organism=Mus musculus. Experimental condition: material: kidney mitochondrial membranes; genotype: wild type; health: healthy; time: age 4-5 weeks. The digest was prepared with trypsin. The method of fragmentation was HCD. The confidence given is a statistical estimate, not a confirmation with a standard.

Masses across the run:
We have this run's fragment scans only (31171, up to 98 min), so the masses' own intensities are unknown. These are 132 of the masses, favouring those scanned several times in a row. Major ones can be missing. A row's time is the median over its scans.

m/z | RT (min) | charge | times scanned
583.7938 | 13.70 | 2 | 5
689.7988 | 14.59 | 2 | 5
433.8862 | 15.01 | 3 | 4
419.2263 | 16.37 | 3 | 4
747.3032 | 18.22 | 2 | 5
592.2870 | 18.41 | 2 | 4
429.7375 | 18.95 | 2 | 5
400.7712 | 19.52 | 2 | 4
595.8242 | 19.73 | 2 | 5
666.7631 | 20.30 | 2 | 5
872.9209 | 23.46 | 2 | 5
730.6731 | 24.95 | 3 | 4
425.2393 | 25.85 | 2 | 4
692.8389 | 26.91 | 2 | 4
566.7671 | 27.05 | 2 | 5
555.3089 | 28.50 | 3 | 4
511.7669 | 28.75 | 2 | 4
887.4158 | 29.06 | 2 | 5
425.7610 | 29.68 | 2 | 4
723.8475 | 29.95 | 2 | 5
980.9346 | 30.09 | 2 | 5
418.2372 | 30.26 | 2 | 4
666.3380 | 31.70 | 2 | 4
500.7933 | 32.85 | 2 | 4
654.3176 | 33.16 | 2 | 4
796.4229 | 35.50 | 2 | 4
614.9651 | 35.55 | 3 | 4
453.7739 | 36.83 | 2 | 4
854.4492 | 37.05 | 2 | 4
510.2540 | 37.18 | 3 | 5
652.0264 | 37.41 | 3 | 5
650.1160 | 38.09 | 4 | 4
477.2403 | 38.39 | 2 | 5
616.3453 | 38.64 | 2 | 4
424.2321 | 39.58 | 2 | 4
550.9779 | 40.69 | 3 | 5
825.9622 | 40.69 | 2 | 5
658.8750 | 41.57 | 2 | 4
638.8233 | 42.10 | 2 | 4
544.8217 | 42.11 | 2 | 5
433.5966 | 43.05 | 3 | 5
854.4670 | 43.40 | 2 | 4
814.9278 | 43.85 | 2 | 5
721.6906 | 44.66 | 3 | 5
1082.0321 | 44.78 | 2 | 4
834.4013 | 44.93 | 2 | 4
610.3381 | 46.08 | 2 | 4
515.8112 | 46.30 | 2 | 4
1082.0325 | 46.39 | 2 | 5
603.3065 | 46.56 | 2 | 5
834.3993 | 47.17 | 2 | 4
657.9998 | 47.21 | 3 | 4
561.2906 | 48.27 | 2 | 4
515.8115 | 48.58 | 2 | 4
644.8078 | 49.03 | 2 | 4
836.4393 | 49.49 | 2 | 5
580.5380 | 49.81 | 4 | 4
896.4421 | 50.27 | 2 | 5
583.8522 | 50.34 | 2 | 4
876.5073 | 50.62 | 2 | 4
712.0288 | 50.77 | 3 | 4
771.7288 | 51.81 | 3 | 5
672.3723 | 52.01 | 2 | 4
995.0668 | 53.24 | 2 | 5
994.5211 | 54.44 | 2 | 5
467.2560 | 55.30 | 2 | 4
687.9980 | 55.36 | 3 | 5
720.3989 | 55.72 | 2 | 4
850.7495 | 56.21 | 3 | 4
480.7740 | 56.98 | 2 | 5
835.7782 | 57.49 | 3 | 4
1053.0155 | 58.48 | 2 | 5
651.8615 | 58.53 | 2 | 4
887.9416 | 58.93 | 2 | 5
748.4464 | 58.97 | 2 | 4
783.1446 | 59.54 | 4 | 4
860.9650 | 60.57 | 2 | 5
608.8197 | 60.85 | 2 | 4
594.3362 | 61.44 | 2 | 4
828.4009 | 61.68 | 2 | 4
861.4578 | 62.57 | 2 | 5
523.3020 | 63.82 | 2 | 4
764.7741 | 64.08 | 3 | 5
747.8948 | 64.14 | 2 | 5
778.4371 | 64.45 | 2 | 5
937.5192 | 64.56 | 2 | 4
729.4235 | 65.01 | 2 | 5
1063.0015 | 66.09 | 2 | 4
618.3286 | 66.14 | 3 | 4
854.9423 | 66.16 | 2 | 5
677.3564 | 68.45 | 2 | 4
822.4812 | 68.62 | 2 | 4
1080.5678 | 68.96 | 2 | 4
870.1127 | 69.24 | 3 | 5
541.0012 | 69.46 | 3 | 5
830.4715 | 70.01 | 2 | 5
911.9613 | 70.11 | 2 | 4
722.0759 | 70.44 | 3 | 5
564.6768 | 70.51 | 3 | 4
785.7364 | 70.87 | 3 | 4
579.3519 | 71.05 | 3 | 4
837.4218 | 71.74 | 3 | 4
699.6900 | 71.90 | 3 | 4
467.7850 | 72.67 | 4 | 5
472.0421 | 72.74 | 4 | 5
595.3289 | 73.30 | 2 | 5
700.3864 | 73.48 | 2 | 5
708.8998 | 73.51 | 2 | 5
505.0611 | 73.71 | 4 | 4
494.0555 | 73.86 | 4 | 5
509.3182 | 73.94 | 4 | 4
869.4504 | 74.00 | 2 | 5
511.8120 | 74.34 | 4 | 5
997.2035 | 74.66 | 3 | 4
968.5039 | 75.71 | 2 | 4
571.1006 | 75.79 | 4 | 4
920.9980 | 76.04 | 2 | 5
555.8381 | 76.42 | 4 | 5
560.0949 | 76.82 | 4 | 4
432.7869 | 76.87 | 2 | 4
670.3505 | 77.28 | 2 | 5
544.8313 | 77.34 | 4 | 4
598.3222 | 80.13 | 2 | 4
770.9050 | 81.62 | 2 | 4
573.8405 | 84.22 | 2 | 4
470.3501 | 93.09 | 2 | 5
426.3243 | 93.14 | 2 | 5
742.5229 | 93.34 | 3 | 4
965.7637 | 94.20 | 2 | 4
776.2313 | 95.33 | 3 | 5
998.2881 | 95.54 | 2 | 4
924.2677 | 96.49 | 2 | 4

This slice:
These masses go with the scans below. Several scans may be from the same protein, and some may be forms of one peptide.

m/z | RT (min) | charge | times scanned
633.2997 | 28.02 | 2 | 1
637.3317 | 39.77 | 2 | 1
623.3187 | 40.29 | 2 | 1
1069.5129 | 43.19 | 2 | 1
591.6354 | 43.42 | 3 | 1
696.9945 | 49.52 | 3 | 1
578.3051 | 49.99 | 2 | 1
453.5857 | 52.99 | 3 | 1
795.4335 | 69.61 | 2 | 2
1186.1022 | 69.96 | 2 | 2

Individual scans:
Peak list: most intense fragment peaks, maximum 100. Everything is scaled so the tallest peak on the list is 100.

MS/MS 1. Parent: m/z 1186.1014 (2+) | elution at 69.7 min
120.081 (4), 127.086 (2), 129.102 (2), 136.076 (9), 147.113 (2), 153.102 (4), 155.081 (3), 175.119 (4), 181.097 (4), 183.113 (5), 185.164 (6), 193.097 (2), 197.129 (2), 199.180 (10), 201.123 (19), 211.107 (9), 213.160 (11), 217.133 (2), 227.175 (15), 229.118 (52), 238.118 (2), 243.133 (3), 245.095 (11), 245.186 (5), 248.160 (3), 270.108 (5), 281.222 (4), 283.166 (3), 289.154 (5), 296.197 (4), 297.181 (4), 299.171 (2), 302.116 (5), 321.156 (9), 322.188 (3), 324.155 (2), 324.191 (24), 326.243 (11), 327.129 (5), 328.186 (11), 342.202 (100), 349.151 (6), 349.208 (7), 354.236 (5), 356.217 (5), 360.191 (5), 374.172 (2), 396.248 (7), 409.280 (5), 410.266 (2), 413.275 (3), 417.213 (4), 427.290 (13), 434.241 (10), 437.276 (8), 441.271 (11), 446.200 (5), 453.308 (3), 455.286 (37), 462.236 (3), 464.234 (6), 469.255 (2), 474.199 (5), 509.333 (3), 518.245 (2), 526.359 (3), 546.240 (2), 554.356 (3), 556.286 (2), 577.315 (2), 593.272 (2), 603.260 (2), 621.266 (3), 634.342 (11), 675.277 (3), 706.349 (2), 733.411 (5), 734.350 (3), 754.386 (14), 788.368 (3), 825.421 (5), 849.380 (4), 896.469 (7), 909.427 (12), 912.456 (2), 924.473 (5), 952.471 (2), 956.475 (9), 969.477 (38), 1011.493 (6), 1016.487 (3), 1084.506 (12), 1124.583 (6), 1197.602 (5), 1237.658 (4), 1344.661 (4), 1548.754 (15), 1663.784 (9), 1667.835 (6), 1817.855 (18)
Match: EVLLVPGN(deam)GFFIDGSAPTSFFR
Confidence in the match: highly likely
From: Kynurenine/alpha-aminoadipate aminotransferase, mitochondrial (Aadat, Q9WVM8)
Peak identities: 342.202 b3+; 229.118 b2+; 969.477 y9+; 455.286 b4+; 324.191 b3-H2O+; 201.123 a2+; 1817.855 y17+; 1548.754 y14+; 227.175 internal-LL; 754.386 y6+; 427.290 a4+; 909.427 y17++; 1084.506 y10+; 326.243 internal-VLL; 213.160 internal-VL; 199.180 internal-LL-CO; 211.107 b2-H2O+; 1663.784 y15+; 437.276 b4-H2O+; 185.164 internal-VL-CO; 270.108 internal-PGN(deam); 825.421 y7+; 327.129 internal-PGN(deam)G; 474.199 internal-PGN(deam)GF; 175.119 y1+; 1344.661 y12+; 120.081 immonium F; 155.081 internal-PG; 554.356 b5+; 621.266 internal-PGN(deam)GFF; 526.359 a5+; 322.188 y2+; 912.456 y8+; 469.255 y3+; 127.086 internal-PG-CO; 556.286 y4+; 197.129 internal-VP

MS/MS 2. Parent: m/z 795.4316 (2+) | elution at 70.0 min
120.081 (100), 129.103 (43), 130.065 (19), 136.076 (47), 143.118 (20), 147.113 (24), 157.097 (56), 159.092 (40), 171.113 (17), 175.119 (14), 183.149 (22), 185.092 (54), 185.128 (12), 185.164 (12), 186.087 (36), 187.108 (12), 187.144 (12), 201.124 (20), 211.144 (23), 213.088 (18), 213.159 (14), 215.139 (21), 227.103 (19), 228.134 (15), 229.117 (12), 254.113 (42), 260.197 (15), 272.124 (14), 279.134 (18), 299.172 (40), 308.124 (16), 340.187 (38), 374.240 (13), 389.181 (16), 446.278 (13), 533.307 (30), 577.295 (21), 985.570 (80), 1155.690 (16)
Match: SPSYGIPELLSWLK
Confidence in the match: almost certain
From: Kynurenine/alpha-aminoadipate aminotransferase, mitochondrial (Aadat, Q9WVM8)
Peak identities: 985.570 y8+; 157.097 a2+; 185.092 b2+; 136.076 immonium Y; 129.103 y1-H2O+; 254.113 b3-H2O+; 159.092 immonium W; 340.187 internal-IPE; 533.307 y4+; 147.113 y1+; 211.144 internal-IP; 183.149 internal-IP-CO; 143.118 internal-GI-CO; 201.124 internal-LS; 227.103 internal-PE; 171.113 internal-GI; 1155.690 y10+; 308.124 internal-SYG; 260.197 y2+; 272.124 b3+; 446.278 y3+

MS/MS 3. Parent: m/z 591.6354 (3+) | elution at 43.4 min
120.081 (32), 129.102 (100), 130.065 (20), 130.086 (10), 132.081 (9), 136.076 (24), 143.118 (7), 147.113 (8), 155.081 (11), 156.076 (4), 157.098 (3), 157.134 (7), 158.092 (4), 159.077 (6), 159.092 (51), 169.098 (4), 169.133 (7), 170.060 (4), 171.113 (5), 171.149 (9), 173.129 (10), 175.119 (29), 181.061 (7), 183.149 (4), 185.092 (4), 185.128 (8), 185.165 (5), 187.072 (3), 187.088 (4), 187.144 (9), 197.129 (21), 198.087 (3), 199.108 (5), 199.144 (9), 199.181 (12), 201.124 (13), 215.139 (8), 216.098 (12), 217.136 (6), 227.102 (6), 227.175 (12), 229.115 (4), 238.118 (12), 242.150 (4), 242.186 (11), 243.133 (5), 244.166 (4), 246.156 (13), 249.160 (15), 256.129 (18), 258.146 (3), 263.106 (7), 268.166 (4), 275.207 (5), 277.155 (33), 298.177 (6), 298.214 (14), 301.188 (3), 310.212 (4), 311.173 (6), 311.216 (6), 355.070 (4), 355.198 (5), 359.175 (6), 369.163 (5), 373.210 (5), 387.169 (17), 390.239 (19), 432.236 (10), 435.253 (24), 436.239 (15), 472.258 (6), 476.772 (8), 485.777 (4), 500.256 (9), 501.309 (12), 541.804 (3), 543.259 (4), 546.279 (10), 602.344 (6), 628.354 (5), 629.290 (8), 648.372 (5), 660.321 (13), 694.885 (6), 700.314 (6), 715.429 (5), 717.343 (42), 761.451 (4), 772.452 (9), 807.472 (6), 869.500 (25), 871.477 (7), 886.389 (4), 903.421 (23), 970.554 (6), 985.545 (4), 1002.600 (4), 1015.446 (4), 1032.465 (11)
Match: LKPGTMIEWGNNWAR
Confidence in the match: almost certain
From: Protein NipSnap homolog 1 (Nipsnap1, O55125)
Peak identities: 159.092 immonium W; 717.343 y6+; 175.119 y1+; 903.421 y7+; 256.129 internal-PGT; 387.169 internal-PGTM; 249.160 b5++; 246.156 y2+; 660.321 y5+; 238.118 internal-PGT-H2O; 1032.465 y8+; 242.186 b2+; 432.236 y3+; 546.279 y4+; 500.256 internal-PGTMI; 359.175 y6++; 700.314 y6-NH3+; 628.354 b6+; 1015.446 y8-NH3+; 886.389 y7-NH3+; 158.092 y1-NH3+

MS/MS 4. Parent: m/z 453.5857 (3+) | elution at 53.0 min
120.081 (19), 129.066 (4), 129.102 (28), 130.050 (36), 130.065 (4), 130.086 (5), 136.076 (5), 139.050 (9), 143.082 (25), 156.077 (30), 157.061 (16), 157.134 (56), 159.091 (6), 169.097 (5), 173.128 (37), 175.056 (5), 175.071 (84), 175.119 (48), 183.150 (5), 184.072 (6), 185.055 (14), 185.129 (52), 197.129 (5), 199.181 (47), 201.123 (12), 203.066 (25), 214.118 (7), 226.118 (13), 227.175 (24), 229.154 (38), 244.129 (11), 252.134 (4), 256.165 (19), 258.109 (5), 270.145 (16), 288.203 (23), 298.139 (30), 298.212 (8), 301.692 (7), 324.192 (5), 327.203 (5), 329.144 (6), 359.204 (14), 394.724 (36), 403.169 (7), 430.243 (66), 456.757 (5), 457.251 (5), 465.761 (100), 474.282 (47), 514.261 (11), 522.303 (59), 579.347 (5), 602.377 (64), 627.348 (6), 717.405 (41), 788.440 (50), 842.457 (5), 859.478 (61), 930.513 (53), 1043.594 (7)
Match: DSILAAADKWLR
Confidence in the match: almost certain
From: Kynurenine/alpha-aminoadipate aminotransferase, mitochondrial (Aadat, Q9WVM8)
Peak identities: 465.761 y8++; 175.071 a2+; 430.243 y7++; 602.377 y4+; 859.478 y7+; 522.303 y9++; 157.134 internal-LA-CO; 930.513 y8+; 185.129 internal-LA; 788.440 y6+; 175.119 y1+; 199.181 internal-IL-CO; 474.282 y3+; 717.405 y5+; 173.128 internal-SI-CO; 394.724 y6++; 298.139 b3-H2O+; 143.082 internal-AA; 203.066 b2+; 227.175 internal-IL; 288.203 y2+; 256.165 internal-LAA; 359.204 y5++; 185.055 b2-H2O+; 201.123 internal-SI; 244.129 internal-DK; 298.212 internal-ILA; 301.692 y4++; 1043.594 y9+; 214.118 internal-AAA; 159.091 immonium W; 329.144 internal-AAAD; 842.457 y7-NH3+; 456.757 y8-H2O++; 258.109 internal-AAD; 457.251 y3-NH3+; 327.203 internal-LAAA

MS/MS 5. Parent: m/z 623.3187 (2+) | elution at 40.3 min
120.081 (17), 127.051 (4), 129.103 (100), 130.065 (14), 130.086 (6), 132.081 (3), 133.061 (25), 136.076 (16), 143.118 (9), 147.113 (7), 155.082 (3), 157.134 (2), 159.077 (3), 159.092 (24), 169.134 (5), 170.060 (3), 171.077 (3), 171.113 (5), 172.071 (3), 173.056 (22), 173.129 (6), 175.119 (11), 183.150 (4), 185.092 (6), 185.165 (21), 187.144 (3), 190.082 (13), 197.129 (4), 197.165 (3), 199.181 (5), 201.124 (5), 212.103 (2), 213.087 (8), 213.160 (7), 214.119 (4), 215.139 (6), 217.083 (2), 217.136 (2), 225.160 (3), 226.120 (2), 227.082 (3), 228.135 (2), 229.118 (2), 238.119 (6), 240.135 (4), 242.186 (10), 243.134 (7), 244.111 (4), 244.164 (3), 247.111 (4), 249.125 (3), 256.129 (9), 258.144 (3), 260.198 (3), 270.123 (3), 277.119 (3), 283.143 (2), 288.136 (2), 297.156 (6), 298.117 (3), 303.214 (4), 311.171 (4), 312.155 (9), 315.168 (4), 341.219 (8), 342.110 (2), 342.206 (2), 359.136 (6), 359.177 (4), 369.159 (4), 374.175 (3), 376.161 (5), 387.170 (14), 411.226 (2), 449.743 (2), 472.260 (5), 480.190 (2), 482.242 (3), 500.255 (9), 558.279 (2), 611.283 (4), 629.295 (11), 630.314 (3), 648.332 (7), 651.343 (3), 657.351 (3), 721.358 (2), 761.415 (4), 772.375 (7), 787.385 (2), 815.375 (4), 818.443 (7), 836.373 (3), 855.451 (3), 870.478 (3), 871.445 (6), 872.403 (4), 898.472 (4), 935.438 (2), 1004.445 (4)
Against scan 3, this peptide measures about 527.26 Da lighter. Recurring here: that scan's b2+. Shifted by that mass: scan 3's y5+ to 133.061 (y1+ here), y6+ to 190.082 (y2+ here), y7+ to 376.161 (y3+ here).
Match: LKPGTMIEWGN
Confidence in the match: about even
From: Protein NipSnap homolog 1 (Nipsnap1, O55125), if the peptide is right
Peak identities: 133.061 y1+; 159.092 immonium W; 173.056 y2-NH3+; 190.082 y2+; 242.186 b2+; 359.136 y3-NH3+; 376.161 y3+; 1004.445 y9+; 172.071 y2-H2O+; 870.478 b8+; 225.160 b2-NH3+

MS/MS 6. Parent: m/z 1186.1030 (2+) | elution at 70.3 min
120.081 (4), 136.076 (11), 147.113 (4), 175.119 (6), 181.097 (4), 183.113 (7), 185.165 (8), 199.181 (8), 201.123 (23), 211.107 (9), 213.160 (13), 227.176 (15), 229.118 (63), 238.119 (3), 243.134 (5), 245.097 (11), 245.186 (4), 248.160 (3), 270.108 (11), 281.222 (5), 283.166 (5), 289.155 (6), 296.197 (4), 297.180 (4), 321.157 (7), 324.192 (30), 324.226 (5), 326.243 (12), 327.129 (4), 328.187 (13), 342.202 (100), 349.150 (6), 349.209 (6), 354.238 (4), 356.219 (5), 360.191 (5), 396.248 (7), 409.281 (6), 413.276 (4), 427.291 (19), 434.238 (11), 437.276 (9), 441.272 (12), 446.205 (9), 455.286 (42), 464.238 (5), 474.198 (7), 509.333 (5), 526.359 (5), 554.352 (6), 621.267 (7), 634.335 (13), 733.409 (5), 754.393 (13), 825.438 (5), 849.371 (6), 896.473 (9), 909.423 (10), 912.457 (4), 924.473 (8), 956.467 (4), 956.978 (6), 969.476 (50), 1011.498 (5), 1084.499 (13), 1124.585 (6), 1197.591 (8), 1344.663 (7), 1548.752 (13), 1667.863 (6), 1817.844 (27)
The same precursor as scan 1. The peaks in common include scan 1's y7+, y8+, y9+, y10+, y12+, y14+, y17+ and y17++.
Match: EVLLVPGN(deam)GFFIDGSAPTSFFR
Confidence in the match: highly likely
From: Kynurenine/alpha-aminoadipate aminotransferase, mitochondrial (Aadat, Q9WVM8)
Peak identities: 342.202 b3+; 229.118 b2+; 969.476 y9+; 455.286 b4+; 324.192 b3-H2O+; 1817.844 y17+; 201.123 a2+; 427.291 a4+; 227.176 internal-LL; 1084.499 y10+; 1548.752 y14+; 213.160 internal-VL; 754.393 y6+; 326.243 internal-VLL; 270.108 internal-PGN(deam); 909.423 y17++; 437.276 b4-H2O+; 211.107 b2-H2O+; 199.181 internal-LL-CO; 1197.591 y11+; 185.165 internal-VL-CO; 474.198 internal-PGN(deam)GF; 1344.663 y12+; 621.267 internal-PGN(deam)GFF; 554.352 b5+; 175.119 y1+; 825.438 y7+; 526.359 a5+; 120.081 immonium F; 912.457 y8+; 327.129 internal-PGN(deam)G

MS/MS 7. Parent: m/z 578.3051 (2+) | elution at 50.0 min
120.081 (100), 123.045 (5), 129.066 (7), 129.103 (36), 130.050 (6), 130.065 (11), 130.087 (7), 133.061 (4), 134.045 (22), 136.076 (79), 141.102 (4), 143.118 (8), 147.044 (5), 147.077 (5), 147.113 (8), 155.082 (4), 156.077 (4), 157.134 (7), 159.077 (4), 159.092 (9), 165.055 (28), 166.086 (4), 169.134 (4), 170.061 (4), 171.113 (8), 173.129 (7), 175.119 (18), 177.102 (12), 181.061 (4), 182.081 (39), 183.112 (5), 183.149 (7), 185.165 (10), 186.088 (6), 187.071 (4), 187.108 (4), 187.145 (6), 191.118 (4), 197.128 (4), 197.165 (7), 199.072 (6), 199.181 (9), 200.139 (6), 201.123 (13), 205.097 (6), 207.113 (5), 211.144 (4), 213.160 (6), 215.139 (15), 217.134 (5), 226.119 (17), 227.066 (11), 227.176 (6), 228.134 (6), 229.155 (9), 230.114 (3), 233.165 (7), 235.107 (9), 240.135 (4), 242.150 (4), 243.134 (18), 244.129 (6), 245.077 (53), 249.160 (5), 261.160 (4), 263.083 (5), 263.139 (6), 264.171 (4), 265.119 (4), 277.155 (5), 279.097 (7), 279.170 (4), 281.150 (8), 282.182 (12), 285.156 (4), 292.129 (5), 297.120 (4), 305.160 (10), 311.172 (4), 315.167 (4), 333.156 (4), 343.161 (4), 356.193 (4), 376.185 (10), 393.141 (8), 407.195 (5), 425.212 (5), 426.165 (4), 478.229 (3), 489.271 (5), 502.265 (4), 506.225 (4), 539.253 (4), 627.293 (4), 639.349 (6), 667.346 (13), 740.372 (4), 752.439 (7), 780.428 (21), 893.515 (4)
Match: KYDFLIIED
Confidence in the match: highly likely
From: Kynurenine/alpha-aminoadipate aminotransferase, mitochondrial (Aadat, Q9WVM8)
Peak identities: 120.081 immonium F; 136.076 immonium Y; 245.077 y2-H2O+; 134.045 y1+; 780.428 b6+; 667.346 b5+; 376.185 internal-DFL; 752.439 a6+; 639.349 a5+; 407.195 b3+; 489.271 internal-DFLI; 426.165 internal-YDF; 264.171 a2+; 539.253 internal-YDFL; 893.515 b7+

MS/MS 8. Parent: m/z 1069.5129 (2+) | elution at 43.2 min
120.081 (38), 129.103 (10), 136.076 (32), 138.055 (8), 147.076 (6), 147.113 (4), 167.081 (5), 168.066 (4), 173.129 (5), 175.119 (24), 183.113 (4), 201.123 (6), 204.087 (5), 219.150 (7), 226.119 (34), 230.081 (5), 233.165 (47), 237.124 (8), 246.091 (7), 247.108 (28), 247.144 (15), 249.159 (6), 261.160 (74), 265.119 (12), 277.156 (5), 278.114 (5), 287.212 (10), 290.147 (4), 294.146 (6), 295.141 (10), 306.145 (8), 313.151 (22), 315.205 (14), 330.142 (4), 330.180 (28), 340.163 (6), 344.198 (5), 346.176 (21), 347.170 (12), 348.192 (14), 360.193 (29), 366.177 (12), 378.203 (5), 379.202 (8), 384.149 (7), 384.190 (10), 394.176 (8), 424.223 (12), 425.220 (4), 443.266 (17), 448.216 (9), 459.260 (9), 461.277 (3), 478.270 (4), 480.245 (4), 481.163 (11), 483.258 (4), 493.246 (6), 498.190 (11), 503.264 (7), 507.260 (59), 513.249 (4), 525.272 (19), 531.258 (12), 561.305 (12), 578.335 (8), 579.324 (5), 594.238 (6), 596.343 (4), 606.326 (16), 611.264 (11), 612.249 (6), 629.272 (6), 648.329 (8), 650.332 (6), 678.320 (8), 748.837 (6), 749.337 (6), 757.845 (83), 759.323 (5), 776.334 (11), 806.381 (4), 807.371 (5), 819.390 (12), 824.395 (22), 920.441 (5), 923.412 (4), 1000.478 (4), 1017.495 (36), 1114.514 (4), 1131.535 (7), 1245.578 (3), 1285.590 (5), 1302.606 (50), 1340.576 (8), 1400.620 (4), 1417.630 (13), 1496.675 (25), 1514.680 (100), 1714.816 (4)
Match: FLYTVPN(deam)GNNPTGNSLTGDR
Confidence in the match: almost certain
From: Kynurenine/alpha-aminoadipate aminotransferase, mitochondrial (Aadat, Q9WVM8)
Peak identities: 1514.680 y15+; 757.845 y15++; 261.160 b2+; 507.260 b4-H2O+; 1302.606 y13+; 233.165 a2+; 120.081 immonium F; 1017.495 y10+; 136.076 immonium Y; 360.193 internal-LYT-H2O; 247.108 internal-YT-H2O; 1496.675 y15-H2O+; 175.119 y1+; 313.151 internal-NPT; 525.272 b4+; 606.326 b5-H2O+; 1417.630 y14+; 265.119 internal-YT; 424.223 b3+; 561.305 y5+; 819.390 y8+; 347.170 y3+; 295.141 internal-NPT-H2O; 448.216 y4+; 237.124 internal-YT-CO; 648.329 y6+; 384.149 internal-PN(deam)GN; 1131.535 y11+; 749.337 y15-NH3++; 748.837 y15-H2O++; 249.159 internal-LY-CO; 201.123 internal-TV; 378.203 internal-LYT; 1285.590 y13-NH3+; 920.441 y9+; 277.156 internal-LY; 807.371 y16++; 173.129 internal-TV-CO; 1400.620 y14-NH3+; 330.142 y3-NH3+; 1714.816 y17+; 1114.514 y11-NH3+; 1000.478 y10-NH3+; 183.113 internal-TV-H2O; 290.147 y2+; 1245.578 y12+

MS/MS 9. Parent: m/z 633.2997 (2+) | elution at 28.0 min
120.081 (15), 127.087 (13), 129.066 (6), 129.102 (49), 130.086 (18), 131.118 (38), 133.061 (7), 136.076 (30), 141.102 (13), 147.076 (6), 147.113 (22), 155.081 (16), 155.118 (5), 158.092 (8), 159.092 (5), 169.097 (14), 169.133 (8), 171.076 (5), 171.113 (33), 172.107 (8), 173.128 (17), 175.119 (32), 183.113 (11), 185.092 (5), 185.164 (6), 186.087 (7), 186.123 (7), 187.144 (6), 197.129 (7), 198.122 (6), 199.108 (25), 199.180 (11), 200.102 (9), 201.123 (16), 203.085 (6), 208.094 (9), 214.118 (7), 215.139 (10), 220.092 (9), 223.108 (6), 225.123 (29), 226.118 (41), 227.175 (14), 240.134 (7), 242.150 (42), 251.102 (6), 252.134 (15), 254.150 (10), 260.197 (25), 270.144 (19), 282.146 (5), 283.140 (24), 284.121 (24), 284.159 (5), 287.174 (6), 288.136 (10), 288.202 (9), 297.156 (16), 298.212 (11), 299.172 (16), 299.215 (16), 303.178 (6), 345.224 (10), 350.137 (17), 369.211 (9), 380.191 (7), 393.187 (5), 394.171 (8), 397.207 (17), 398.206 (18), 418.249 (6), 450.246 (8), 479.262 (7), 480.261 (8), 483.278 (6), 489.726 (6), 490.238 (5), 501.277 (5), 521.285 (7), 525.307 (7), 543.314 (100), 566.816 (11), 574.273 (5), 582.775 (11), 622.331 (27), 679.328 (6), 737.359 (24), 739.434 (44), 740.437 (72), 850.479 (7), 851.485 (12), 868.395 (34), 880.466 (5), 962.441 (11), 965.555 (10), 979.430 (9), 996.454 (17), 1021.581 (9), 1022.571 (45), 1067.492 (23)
Match: TPAQMDTAFQR
Confidence in the match: almost certain
From: Kynurenine/alpha-aminoadipate aminotransferase, mitochondrial (Aadat, Q9WVM8)
Peak identities: 242.150 a3+; 868.395 y7+; 171.113 a2+; 175.119 y1+; 622.331 y5+; 199.108 b2+; 737.359 y6+; 1067.492 y9+; 270.144 b3+; 398.206 b4+; 996.454 y8+; 297.156 internal-PAQ; 252.134 b3-H2O+; 120.081 immonium F; 582.775 y10++; 979.430 y8-NH3+; 158.092 y1-NH3+; 450.246 y3+; 521.285 y4+; 380.191 b4-H2O+; 489.726 y8-H2O++; 303.178 y2+

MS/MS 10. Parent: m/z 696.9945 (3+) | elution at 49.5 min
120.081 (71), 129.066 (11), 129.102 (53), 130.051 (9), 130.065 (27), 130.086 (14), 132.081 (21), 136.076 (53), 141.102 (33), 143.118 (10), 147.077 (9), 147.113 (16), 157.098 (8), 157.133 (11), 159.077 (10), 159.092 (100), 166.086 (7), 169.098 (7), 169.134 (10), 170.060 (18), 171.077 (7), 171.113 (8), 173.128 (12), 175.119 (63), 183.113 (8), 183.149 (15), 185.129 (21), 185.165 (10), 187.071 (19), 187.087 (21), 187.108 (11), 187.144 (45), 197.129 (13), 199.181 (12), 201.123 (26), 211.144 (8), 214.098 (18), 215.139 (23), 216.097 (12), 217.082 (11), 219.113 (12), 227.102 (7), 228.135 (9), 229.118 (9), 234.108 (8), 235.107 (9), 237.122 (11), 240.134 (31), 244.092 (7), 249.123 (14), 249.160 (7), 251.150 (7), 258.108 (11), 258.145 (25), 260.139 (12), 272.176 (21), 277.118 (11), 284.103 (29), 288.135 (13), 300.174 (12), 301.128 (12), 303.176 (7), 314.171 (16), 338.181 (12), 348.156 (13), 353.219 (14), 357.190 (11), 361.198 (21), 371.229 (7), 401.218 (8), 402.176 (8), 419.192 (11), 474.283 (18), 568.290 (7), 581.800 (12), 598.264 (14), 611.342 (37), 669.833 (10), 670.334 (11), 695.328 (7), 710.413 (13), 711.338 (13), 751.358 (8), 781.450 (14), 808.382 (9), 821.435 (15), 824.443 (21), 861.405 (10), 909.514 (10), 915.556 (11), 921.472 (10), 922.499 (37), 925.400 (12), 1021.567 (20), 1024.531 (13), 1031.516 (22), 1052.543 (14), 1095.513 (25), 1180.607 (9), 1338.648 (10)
Match: WNTWYGEQDQAVHLWR
Confidence in the match: almost certain
From: Protein NipSnap homolog 1 (Nipsnap1, O55125) (or a close relative)
Peak identities: 159.092 immonium W; 175.119 y1+; 136.076 immonium Y; 611.342 y4+; 284.103 b2-NH3+; 361.198 y2+; 474.283 y3+; 781.450 y6+; 1024.531 y8+; 710.413 y5+; 301.128 b2+; 670.334 y11++ M+1; 909.514 y7+; 669.833 y11++; 1338.648 y11+; 402.176 b3+; 751.358 y12++; 568.290 y9-NH3++

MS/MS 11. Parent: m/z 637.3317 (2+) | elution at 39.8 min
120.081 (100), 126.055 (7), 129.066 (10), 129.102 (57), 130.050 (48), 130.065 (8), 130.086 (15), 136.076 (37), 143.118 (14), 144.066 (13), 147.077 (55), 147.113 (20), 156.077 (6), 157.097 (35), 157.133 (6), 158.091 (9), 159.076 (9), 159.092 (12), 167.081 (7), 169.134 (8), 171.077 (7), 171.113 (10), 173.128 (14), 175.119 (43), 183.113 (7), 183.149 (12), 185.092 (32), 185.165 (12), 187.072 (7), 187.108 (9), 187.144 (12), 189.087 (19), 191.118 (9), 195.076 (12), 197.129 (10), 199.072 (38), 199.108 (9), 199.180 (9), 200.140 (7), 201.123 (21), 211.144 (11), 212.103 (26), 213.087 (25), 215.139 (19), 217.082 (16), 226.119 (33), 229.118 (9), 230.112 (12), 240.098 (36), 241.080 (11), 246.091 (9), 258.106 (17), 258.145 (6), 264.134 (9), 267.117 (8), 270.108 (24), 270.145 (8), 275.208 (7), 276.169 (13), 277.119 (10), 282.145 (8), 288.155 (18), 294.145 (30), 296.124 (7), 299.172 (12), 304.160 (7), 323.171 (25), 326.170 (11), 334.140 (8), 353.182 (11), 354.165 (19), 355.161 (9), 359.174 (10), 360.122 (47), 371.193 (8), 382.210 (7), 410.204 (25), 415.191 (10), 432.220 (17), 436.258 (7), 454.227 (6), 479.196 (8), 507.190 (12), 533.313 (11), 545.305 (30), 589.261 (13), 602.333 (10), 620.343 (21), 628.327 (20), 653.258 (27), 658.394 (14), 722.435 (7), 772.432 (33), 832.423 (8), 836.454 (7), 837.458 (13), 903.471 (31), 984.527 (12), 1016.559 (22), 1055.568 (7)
Match: QEIMNIIQER
Confidence in the match: almost certain
From: NADH dehydrogenase [ubiquinone] 1 beta subcomplex subunit 10 (Ndufb10, Q9DCS9)
Peak identities: 175.119 y1+; 240.098 b2-H2O+; 772.432 y6+; 903.471 y7+; 545.305 y4+; 1016.559 y8+; 628.327 precursor-H2O++; 354.165 b3-NH3+; 258.106 b2+; 432.220 y3+; 658.394 y5+; 230.112 a2+; 241.080 b2-NH3+; 353.182 b3-H2O+; 359.174 internal-IMN; 415.191 y3-NH3+; 158.091 y1-NH3+; 371.193 b3+; 304.160 y2+

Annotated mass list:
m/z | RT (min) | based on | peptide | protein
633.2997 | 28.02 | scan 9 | TPAQMDTAFQR | Aadat
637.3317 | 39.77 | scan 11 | QEIMNIIQER | Ndufb10
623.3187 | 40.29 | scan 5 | LKPGTMIEWGN (uncertain) | Nipsnap1, if the peptide is right
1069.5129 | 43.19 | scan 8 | FLYTVPN(deam)GNNPTGNSLTGDR | Aadat
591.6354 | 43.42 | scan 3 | LKPGTMIEWGNNWAR | Nipsnap1
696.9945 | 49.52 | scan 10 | WNTWYGEQDQAVHLWR | Nipsnap1 (or a close relative)
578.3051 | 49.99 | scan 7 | KYDFLIIED | Aadat
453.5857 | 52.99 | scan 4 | DSILAAADKWLR | Aadat
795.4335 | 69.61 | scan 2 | SPSYGIPELLSWLK | Aadat
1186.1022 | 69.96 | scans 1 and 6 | EVLLVPGN(deam)GFFIDGSAPTSFFR | Aadat

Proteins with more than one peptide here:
- Scans 1, 2, 4, 6, 7, 8 and 9: 6 peptides of Kynurenine/alpha-aminoadipate aminotransferase, mitochondrial (Aadat, Q9WVM8). These scans cover residues 75-88, 193-212, 222-230, 331-342, 378-399 and 406-416 of its 425 residues.
- Scans 3 and 10: 2 peptides of Protein NipSnap homolog 1 (Nipsnap1, O55125). These scans cover residues 112-127 and 192-206 of its 284 residues. 1 of the peptides could also come from a close relative. Scan 5 may belong here too.